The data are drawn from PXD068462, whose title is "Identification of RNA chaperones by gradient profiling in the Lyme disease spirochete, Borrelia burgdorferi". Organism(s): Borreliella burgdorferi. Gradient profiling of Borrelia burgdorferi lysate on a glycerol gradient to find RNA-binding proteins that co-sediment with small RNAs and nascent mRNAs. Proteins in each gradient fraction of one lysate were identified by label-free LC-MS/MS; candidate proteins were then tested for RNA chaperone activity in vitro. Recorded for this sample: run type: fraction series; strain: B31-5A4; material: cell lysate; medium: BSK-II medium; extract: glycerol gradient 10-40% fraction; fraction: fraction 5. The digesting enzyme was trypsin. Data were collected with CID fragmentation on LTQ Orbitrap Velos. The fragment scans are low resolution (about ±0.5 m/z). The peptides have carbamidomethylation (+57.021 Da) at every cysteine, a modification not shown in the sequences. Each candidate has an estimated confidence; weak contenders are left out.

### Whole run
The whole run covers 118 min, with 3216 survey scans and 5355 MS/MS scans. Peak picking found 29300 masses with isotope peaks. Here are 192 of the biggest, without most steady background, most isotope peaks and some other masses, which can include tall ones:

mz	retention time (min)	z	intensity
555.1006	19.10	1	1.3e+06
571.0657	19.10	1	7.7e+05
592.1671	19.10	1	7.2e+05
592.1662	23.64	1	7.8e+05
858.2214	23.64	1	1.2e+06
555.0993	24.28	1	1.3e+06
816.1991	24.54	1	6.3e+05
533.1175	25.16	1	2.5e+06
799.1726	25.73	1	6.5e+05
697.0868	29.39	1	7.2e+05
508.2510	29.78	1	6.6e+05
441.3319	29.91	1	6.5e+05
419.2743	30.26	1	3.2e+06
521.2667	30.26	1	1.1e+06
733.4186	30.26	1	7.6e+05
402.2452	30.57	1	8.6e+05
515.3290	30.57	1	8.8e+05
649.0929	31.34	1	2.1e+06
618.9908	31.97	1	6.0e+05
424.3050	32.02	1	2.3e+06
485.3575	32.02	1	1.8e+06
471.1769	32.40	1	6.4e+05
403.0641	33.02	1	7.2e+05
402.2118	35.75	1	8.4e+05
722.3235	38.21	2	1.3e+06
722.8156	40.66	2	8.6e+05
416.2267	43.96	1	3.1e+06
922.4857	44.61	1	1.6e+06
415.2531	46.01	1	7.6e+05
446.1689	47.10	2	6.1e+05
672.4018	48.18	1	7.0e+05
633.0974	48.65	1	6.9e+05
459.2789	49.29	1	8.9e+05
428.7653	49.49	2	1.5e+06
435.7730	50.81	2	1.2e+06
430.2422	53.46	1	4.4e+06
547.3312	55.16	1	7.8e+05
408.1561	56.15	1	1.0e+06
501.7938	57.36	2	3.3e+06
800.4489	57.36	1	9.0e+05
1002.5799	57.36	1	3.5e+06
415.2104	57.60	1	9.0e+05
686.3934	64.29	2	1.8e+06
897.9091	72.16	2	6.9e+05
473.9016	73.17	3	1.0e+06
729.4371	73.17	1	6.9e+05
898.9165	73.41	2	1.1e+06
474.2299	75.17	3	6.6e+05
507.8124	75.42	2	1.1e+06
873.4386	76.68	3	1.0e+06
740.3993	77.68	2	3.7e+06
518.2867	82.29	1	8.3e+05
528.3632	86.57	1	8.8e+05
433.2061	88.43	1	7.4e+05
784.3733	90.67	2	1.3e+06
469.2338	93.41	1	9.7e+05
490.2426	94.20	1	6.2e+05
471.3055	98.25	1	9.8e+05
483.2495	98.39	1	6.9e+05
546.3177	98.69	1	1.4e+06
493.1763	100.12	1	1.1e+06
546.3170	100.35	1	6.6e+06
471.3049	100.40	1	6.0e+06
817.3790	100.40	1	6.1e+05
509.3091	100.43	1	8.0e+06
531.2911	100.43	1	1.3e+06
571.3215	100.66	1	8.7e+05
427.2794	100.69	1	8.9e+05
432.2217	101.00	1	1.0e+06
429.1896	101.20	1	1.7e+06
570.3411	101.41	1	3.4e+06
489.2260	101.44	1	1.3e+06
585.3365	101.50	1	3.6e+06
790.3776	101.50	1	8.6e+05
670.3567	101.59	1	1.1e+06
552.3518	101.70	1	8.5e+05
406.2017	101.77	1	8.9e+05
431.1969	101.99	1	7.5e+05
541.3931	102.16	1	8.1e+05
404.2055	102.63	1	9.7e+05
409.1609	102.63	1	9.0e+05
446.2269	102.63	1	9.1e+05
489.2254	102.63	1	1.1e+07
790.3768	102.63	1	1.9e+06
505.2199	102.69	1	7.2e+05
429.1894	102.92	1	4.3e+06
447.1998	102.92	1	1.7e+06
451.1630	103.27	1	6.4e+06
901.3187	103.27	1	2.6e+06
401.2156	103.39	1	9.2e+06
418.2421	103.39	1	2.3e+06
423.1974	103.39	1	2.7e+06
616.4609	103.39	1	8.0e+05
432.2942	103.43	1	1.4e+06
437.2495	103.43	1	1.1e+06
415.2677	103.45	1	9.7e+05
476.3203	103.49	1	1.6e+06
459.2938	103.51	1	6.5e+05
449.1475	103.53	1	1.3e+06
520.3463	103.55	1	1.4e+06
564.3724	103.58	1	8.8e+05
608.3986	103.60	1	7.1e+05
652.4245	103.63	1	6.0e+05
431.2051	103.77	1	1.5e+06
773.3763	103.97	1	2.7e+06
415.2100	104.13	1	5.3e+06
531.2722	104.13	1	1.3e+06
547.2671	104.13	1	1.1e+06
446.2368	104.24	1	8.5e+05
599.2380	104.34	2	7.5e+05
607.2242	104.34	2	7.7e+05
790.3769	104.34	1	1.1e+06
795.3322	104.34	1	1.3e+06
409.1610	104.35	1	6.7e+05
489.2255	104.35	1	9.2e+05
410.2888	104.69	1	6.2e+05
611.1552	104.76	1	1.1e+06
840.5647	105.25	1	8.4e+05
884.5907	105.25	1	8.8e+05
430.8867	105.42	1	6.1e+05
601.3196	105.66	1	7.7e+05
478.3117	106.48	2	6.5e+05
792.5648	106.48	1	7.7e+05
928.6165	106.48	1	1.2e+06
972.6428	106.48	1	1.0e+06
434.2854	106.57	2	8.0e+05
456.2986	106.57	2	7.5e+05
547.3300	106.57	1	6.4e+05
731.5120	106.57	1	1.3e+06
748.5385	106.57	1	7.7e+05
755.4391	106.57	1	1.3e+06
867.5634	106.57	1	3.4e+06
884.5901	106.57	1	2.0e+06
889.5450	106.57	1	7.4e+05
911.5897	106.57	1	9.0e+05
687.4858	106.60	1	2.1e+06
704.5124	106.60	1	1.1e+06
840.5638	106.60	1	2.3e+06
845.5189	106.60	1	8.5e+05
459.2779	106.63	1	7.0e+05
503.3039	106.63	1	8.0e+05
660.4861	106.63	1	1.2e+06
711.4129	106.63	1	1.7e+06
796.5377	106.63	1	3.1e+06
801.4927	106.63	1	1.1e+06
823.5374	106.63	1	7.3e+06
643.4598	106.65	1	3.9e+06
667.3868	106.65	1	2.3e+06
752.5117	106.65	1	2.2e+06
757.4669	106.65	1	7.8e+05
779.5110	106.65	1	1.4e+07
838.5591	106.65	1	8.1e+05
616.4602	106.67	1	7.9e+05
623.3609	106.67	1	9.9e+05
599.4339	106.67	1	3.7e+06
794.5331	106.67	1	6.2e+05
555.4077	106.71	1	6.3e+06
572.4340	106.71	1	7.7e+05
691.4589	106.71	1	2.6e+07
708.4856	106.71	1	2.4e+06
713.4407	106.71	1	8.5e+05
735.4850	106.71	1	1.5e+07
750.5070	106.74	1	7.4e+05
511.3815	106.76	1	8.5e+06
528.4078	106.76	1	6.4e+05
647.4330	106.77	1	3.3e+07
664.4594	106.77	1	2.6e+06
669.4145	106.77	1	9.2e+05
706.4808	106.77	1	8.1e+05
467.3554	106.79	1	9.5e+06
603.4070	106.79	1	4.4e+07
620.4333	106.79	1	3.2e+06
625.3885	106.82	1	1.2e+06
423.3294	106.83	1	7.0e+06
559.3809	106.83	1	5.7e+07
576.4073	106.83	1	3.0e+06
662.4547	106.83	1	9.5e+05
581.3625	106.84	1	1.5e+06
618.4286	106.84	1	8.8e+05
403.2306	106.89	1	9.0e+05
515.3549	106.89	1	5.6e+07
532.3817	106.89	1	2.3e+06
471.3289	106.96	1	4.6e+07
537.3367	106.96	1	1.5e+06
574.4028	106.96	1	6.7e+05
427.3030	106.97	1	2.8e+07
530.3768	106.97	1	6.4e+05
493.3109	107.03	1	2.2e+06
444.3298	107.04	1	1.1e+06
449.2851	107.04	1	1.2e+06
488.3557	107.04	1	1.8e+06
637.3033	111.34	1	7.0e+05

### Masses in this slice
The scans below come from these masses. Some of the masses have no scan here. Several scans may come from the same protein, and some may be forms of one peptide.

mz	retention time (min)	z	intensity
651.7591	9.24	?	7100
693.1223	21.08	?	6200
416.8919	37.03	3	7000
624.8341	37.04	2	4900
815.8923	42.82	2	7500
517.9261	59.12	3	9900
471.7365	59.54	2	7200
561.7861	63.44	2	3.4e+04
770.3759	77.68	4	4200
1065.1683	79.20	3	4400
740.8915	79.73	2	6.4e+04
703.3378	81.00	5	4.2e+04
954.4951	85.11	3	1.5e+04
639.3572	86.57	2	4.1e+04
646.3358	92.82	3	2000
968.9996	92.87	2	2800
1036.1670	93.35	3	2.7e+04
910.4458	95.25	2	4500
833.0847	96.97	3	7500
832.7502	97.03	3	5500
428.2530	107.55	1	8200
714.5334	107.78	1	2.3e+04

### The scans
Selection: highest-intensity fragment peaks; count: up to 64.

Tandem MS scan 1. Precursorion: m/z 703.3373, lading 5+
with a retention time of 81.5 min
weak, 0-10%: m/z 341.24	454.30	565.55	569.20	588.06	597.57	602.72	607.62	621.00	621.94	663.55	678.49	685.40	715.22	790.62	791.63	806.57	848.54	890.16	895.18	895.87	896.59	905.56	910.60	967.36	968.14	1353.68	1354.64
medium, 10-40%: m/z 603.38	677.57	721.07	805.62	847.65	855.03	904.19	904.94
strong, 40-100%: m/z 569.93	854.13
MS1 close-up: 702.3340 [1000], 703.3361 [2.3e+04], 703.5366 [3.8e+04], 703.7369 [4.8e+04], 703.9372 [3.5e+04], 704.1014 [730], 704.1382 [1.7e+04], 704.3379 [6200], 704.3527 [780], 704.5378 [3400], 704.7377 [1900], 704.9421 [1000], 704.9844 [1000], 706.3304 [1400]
Rank 1: not identified

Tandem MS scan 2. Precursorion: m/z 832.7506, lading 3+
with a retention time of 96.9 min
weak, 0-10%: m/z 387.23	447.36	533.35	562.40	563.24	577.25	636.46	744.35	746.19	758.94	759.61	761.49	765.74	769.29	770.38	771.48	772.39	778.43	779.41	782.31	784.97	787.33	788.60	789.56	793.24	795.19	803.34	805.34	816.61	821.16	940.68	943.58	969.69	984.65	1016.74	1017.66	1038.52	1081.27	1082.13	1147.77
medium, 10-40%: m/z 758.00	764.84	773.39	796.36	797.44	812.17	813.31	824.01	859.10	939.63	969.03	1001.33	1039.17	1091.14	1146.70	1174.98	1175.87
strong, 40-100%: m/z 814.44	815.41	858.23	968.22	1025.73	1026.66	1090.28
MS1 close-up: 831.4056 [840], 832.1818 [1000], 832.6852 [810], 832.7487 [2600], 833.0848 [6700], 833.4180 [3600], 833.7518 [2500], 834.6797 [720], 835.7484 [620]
Rank 1: FGLEDGYSLTLEEVGLHFNVTR
Confidence: near certain
Other contenders: -
From: RNA polymerase sigma factor RpoD (rpoD, P52323)
Annotated peaks:
636.46: y5
773.39: y6
943.58: y8
758.00: y13^2
814.44: y14^2
858.23: y15^2
939.63: y16^2
968.22: y17^2
1025.73: y18^2
1090.28: y19^2
1146.70: y20^2
764.84: y20^3
1174.98: y21^2
447.36: b4
562.40: b5
782.31: b7
1081.27: y19-H2O^2

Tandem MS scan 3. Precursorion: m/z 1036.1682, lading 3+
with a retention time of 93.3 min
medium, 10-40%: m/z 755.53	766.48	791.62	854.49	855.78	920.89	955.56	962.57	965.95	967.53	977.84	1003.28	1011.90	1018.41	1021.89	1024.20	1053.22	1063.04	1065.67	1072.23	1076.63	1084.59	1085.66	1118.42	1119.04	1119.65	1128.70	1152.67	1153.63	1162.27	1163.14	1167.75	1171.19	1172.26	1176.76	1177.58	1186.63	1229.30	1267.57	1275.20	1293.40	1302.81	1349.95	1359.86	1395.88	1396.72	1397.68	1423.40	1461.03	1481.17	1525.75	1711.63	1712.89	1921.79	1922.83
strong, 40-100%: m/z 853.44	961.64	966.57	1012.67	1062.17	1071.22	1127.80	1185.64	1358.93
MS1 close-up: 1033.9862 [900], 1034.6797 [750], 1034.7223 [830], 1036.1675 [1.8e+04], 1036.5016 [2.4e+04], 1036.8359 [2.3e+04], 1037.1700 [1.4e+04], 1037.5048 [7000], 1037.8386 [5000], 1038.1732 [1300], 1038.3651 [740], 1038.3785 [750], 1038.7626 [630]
Rank 1: SVSREPVSLETPIGEEEDSVLSDFIEDK
Confidence: near certain
Other contenders: -
From: RNA polymerase sigma factor RpoD (rpoD, P52323)
Annotated peaks:
766.48: y6
853.44: y7
966.57: y8
1065.67: y9
1152.67: y10
1267.57: y11
1396.72: y12
1525.75: y13
961.64: y17^2
1011.90: y18^2
1076.63: y19^2
1176.76: y21^2
1461.03: y26^2
755.53: b7
955.56: b9
1084.59: b10
1185.64: b11
1395.88: b13
791.62: b15^2
1021.89: b19^2
1071.22: b20^2
1127.80: b21^2
1171.19: b22^2
1358.93: b25^2
1423.40: b26^2
1062.17: b20-H2O^2
1162.27: b22-H2O^2
1293.40: b24-H2O^2
1349.95: b25-H2O^2
1167.75: y21-H2O^2 or b11-H2O
854.49: y7 13C
967.53: y8 13C
1085.66: b10 13C
1153.63: y10 13C
1186.63: b11 13C
1397.68: y12 13C

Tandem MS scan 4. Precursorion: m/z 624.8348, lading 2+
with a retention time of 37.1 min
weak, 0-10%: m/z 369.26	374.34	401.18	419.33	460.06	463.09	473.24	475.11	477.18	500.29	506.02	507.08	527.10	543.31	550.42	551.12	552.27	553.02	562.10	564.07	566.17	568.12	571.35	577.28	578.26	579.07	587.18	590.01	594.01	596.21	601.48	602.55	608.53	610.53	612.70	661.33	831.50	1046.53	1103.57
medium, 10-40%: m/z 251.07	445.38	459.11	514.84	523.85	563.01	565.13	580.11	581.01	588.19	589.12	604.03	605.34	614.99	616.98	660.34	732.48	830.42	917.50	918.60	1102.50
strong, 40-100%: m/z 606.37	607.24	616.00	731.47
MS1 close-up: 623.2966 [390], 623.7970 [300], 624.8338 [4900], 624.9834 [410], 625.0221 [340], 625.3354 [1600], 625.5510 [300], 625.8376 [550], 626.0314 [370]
Rank 1: AMESVASQGKLK
Confidence: near certain
Other contenders: -
From: 2,3-bisphosphoglycerate-dependent phosphoglycerate mutase (gpmA, O51602)
Annotated peaks:
445.38: y4
660.34: y6
731.47: y7
830.42: y8
917.50: y9
1046.53: y10
523.85: y10^2
1102.50: b11
514.84: y10-H2O^2
401.18: b4-H2O
500.29: b5-H2O
589.12: b6 or y11^2
616.00: p-H2O^2
661.33: y6 13C
732.48: y7 13C
831.50: y8 13C
918.60: y9 13C
1103.57: b11 13C

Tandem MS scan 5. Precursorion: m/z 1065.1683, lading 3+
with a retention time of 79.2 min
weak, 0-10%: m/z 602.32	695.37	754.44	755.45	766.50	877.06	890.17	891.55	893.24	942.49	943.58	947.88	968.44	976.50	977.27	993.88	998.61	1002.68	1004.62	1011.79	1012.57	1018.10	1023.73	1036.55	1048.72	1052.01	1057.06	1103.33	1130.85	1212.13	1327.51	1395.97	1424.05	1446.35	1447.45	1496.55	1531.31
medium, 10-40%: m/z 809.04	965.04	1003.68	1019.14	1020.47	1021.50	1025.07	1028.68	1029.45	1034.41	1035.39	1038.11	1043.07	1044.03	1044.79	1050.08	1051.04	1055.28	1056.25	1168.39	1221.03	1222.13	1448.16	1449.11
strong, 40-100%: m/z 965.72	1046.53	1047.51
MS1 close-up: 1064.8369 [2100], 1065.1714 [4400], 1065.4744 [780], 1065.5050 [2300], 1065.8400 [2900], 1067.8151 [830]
Rank 1: no reliable match

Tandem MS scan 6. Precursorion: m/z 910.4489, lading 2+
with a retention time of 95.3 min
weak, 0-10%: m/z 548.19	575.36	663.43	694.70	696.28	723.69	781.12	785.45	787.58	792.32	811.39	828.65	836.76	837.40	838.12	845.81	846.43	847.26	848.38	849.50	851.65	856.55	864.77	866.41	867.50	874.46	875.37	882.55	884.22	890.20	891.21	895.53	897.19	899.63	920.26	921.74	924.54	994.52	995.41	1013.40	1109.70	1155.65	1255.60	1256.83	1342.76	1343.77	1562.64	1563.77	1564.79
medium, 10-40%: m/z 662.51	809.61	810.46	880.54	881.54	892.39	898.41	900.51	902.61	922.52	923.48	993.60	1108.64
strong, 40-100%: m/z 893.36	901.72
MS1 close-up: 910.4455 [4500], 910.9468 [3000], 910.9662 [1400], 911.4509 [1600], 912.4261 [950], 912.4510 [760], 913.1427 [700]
Rank 1: QEGYSFDIAFSSLLSR
Confidence: near certain
Other contenders: -
From: 2,3-bisphosphoglycerate-dependent phosphoglycerate mutase (gpmA, O51602)
Annotated peaks:
575.36: y5
662.51: y6
809.61: y7
880.54: y8
993.60: y9
1108.64: y10
1342.76: y12
846.43: y15^2
548.19: b5-NH3
922.52: b8-H2O
901.72: p-H2O^2
663.43: y6 13C
810.46: y7 13C
881.54: y8 13C
923.48: b8-H2O 13C
1109.70: y10 13C
1343.77: y12 13C

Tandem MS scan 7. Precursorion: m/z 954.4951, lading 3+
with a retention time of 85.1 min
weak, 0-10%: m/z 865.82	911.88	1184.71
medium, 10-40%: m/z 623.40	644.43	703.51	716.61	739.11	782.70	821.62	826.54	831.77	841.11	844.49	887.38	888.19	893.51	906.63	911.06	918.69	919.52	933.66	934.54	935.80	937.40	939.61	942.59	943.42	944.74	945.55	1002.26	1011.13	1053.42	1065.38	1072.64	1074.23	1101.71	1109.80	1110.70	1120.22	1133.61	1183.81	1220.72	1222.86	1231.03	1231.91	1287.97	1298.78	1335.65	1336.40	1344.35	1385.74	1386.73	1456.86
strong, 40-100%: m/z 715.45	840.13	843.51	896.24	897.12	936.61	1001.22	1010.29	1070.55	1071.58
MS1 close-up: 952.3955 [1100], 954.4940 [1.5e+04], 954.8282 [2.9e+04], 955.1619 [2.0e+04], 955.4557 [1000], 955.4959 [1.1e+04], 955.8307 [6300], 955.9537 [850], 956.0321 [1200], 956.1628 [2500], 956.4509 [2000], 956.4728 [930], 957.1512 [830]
Rank 1: IMIHQPWGGISGQASDINIQANEILR
Confidence: near certain
Other contenders: -
From: ATP-dependent Clp protease proteolytic subunit 1 (clpP1, O51556)
Annotated peaks:
644.43: y5
715.45: y6
843.51: y7
1070.55: y9
1183.81: y10
1298.78: y11
1385.74: y12
1456.86: y13
821.62: y15^2
1120.22: y21^2
623.40: b5
906.63: b7
1133.61: b10
1220.72: b11
739.11: b14^2
782.70: b15^2
840.13: b16^2
896.24: b17^2
1010.29: b19^2
1074.23: b20^2
1109.80: b21^2
1231.03: b23^2
1287.97: b24^2
1344.35: b25^2
939.61: y8-NH3
945.55: b8-H2O
1001.22: b19-H2O^2
716.61: y6 13C
844.49: y7 13C
1184.71: y10 13C
1386.73: y12 13C

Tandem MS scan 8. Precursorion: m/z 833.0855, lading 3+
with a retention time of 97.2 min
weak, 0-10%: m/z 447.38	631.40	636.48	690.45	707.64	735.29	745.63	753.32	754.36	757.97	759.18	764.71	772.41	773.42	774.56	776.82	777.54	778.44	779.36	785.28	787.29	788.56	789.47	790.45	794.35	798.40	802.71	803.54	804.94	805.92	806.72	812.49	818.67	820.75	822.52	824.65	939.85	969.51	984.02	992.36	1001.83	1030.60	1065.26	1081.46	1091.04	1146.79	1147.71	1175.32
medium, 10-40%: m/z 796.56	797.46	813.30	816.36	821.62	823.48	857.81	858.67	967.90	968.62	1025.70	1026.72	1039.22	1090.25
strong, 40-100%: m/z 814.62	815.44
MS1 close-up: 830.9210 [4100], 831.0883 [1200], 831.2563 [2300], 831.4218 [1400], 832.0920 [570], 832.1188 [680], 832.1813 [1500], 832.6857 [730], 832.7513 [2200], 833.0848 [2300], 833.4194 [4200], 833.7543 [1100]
Rank 1: FGLEDGYSLTLEEVGLHFNVTR picked at isotope +1
Confidence: near certain
Other contenders: -
From: RNA polymerase sigma factor RpoD (rpoD, P52323)
Annotated peaks:
636.48: y5
773.42: y6
757.97: y13^2
814.62: y14^2
857.81: y15^2
967.90: y17^2
1025.70: y18^2
1090.25: y19^2
1146.79: y20^2
1175.32: y21^2

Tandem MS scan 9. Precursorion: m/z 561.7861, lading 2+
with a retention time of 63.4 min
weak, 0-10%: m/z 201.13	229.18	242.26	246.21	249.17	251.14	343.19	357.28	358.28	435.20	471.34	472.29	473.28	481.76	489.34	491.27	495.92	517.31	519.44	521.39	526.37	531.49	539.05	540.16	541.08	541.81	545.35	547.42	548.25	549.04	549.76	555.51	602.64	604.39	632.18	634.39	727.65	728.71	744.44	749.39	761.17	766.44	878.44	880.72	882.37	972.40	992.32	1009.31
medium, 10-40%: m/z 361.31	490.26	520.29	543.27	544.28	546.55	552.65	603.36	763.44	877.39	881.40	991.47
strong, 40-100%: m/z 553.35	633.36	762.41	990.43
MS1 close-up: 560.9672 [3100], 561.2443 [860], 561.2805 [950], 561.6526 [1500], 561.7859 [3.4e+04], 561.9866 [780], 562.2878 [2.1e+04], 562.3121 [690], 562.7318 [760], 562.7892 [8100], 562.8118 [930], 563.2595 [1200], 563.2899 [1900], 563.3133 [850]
Rank 1: LKDYLEDLN
Confidence: near certain
Other contenders: -
From: RNA polymerase sigma factor RpoD (rpoD, P52323)
Annotated peaks:
246.21: y2
361.31: y3
490.26: y4
603.36: y5
766.44: y6
881.40: y7
242.26: b2
357.28: b3
520.29: b4
633.36: b5
762.41: b6
877.39: b7
990.43: b8
229.18: y2-NH3
343.19: y3-H2O
472.29: y4-H2O
749.39: y6-NH3
744.44: b6-H2O
552.65: p-H2O^2
491.27: y4 13C
521.39: b4 13C
604.39: y5 13C
634.39: b5 13C
763.44: b6 13C
878.44: b7 13C
882.37: y7 13C

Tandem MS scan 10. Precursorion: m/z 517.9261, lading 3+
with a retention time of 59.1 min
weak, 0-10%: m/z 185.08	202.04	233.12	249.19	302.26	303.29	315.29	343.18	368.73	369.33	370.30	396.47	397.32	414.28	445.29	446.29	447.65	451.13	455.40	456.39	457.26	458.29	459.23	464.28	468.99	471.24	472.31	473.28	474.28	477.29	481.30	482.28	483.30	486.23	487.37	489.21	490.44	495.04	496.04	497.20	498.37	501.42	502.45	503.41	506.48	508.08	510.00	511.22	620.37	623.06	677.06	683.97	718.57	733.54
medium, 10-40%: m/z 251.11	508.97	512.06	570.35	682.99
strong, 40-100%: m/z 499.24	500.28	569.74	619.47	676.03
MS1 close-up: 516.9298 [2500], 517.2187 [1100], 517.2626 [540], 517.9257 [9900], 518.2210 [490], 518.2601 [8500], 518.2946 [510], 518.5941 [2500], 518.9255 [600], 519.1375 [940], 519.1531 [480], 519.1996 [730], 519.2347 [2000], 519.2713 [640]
Rank 1: SNLVDEDRIEFSK
Confidence: near certain
Other contenders: -
From: Putative outer membrane protein BBA03 (BB_A03, Q44849)
Annotated peaks:
569.74: y9^2
619.47: y10^2
676.03: y11^2
202.04: b2
315.29: b3
414.28: b4
397.32: b4-NH3

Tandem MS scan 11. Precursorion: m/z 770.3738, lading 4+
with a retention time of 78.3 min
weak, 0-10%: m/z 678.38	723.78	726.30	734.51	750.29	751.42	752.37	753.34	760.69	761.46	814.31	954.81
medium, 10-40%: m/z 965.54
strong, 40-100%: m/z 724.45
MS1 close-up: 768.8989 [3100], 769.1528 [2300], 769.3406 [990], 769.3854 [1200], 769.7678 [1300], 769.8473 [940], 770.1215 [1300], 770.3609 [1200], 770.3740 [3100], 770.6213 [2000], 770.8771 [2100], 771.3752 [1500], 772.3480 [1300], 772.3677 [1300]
Rank 1: not identified

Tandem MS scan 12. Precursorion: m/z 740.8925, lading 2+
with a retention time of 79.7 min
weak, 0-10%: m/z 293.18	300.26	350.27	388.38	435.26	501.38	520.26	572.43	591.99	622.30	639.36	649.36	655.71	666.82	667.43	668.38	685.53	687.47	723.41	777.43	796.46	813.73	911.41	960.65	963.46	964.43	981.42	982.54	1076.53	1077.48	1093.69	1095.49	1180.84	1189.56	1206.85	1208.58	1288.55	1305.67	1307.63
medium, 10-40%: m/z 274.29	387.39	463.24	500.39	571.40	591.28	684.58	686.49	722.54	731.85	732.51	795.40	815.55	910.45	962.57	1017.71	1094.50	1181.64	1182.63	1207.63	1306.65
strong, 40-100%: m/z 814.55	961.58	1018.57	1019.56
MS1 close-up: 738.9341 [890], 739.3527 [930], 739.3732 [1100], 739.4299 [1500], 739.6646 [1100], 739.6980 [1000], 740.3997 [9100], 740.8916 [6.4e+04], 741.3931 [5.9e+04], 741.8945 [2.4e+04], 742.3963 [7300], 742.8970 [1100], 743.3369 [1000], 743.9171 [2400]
Rank 1: HYYLGDESKIKK
Confidence: long shot
Other contenders: -
From: 2,3-bisphosphoglycerate-dependent phosphoglycerate mutase (gpmA, O51602), if the peptide is right
Annotated peaks:
732.51: y6
1017.71: y9
1180.84: y10
1093.69: b9
1076.53: b9-NH3
1189.56: b10-NH3
1306.65: a11
731.85: p-H2O^2
1077.48: b9-NH3 13C

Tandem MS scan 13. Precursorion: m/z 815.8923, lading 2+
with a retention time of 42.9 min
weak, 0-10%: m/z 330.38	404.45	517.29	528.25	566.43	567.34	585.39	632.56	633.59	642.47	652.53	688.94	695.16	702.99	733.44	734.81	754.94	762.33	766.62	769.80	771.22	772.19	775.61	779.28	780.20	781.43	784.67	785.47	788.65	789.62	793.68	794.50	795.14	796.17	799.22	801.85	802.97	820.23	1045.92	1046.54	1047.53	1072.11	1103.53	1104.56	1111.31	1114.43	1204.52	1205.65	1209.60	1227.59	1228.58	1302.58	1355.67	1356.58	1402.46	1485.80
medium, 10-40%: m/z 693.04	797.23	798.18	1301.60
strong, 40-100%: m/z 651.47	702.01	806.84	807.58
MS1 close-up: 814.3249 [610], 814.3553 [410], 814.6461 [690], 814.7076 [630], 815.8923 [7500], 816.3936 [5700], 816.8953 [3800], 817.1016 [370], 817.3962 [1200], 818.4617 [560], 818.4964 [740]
Rank 1: VETPTGPESTDIQEK
Confidence: near certain
Other contenders: -
From: Small ribosomal subunit protein bS6 (rpsF, O51142)
Annotated peaks:
517.29: y4
733.44: y6
1046.54: y9
1103.53: y10
1204.52: y11
1301.60: y12
651.47: y12^2
702.01: y13^2
766.62: y14^2
330.38: b3
528.25: b5
585.39: b6
1114.43: b11
1227.59: b12
1355.67: b13
642.47: y12-H2O^2
693.04: y13-H2O^2
567.34: b6-H2O
1209.60: b12-H2O
806.84: p-H2O^2
1047.53: y9 13C
1104.56: y10 13C
1205.65: y11 13C
1228.58: b12 13C
1302.58: y12 13C
1356.58: b13 13C

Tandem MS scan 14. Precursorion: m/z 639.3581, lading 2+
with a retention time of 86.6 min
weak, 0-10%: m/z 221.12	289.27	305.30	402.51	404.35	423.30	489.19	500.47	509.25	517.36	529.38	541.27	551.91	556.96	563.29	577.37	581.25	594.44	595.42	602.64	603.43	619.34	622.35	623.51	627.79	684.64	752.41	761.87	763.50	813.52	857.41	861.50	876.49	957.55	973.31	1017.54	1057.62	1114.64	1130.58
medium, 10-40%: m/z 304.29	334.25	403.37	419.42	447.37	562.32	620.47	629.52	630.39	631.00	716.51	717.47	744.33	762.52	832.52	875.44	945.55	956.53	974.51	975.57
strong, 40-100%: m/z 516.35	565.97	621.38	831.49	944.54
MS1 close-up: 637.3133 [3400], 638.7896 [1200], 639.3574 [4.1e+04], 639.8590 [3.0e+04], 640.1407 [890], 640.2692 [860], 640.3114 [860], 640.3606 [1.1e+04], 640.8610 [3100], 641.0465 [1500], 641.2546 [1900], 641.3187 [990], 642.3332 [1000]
Rank 1: YGLIDSILVRE
Confidence: near certain
Other contenders: -
From: ATP-dependent Clp protease proteolytic subunit 1 (clpP1, O51556)
Annotated peaks:
304.29: y2
403.37: y3
516.35: y4
629.52: y5
716.51: y6
831.49: y7
944.54: y8
1057.62: y9
529.38: y9^2
1114.64: y10
221.12: b2
334.25: b3
447.37: b4
562.32: b5
762.52: b7
875.44: b8
974.51: b9
565.97: b10^2
813.52: y7-H2O
956.53: b9-H2O
419.42: a4
630.39: p-H2O^2
404.35: y3 13C
517.36: y4 13C
563.29: b5 13C
717.47: y6 13C
763.50: b7 13C
832.52: y7 13C
876.49: b8 13C
945.55: y8 13C
957.55: b9-H2O 13C
975.57: b9 13C

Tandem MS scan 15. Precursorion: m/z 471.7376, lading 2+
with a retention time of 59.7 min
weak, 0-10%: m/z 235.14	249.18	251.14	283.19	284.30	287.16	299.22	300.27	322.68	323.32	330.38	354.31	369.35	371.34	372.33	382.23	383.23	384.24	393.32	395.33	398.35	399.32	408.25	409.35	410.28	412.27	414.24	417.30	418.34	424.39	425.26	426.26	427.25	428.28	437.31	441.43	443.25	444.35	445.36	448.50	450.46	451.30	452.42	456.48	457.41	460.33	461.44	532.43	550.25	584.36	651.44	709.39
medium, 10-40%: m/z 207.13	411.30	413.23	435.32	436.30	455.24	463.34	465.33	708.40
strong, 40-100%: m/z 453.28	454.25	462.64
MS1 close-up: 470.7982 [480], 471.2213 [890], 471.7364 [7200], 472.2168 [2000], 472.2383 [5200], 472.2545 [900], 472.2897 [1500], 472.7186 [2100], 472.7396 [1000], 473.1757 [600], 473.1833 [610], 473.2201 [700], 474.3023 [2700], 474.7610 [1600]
Rank 1: SFGTFEVR
Confidence: long shot
Other contenders: -
From: DNA-binding protein HU (hup, Q57267), if the peptide is right
Annotated peaks:
550.25: y4
708.40: y6
428.28: y7^2
235.14: b2
393.32: b4
207.13: a2
462.64: p-H2O^2
709.39: y6 13C

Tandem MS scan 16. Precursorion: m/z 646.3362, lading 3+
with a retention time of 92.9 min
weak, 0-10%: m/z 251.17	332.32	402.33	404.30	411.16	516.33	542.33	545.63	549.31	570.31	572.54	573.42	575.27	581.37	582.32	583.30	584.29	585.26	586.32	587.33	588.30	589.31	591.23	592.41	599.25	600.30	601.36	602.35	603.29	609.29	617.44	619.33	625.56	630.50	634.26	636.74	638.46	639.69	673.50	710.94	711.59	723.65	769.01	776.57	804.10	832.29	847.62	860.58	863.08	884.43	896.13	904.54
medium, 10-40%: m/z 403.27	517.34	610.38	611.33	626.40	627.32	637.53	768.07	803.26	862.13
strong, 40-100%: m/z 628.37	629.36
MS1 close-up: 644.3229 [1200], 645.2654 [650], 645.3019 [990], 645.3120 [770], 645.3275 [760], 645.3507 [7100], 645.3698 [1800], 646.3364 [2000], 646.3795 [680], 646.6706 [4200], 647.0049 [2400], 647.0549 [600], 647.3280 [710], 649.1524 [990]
Rank 1: TICIGQAASMGAFLLAGGAK
Confidence: near certain
Other contenders: -
From: ATP-dependent Clp protease proteolytic subunit 1 (clpP1, O51556)
Annotated peaks:
332.32: y4
403.27: y5
516.33: y6
776.57: y8
847.62: y9
904.54: y10
862.13: y18^2
673.50: b6
545.63: b11^2
768.07: b15^2
803.26: b16^2
884.43: b9-H2O
517.34: b10^2 or a5
404.30: y5 13C

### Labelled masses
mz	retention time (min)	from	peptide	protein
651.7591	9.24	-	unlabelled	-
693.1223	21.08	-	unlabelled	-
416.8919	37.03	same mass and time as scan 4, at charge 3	AMESVASQGKLK	gpmA
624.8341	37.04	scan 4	AMESVASQGKLK	gpmA
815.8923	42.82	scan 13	VETPTGPESTDIQEK	rpsF
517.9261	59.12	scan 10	SNLVDEDRIEFSK	BB_A03
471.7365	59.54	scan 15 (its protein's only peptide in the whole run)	SFGTFEVR (only a guess)	hup, if the peptide is right (rests on one peptide)
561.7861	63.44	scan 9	LKDYLEDLN	rpoD
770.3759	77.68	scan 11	unlabelled	-
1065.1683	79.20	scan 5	unlabelled	-
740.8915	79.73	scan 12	HYYLGDESKIKK (only a guess)	gpmA, if the peptide is right
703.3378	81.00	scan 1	unlabelled	-
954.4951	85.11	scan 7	IMIHQPWGGISGQASDINIQANEILR	clpP1
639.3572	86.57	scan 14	YGLIDSILVRE	clpP1
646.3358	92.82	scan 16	TICIGQAASMGAFLLAGGAK	clpP1
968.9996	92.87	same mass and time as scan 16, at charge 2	TICIGQAASMGAFLLAGGAK	clpP1
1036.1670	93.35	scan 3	SVSREPVSLETPIGEEEDSVLSDFIEDK	rpoD
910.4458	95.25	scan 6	QEGYSFDIAFSSLLSR	gpmA
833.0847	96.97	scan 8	FGLEDGYSLTLEEVGLHFNVTR picked at isotope +1	rpoD
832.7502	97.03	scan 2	FGLEDGYSLTLEEVGLHFNVTR	rpoD
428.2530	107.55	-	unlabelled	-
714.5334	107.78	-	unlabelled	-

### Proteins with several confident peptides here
- Scans 2, 3, 8 and 9: 3 peptides of RNA polymerase sigma factor RpoD (rpoD, P52323). These scans cover residues 515-542, 579-600 and 623-631 of its 631 residues.
- Scans 4 and 6: 2 peptides of 2,3-bisphosphoglycerate-dependent phosphoglycerate mutase (gpmA, O51602). These scans cover residues 45-60 and 237-248 of its 248 residues. Scan 12 may belong here too.
- Scans 7, 14 and 16: 3 peptides of ATP-dependent Clp protease proteolytic subunit 1 (clpP1, O51556). These scans cover residues 91-110, 121-146 and 184-194 of its 194 residues.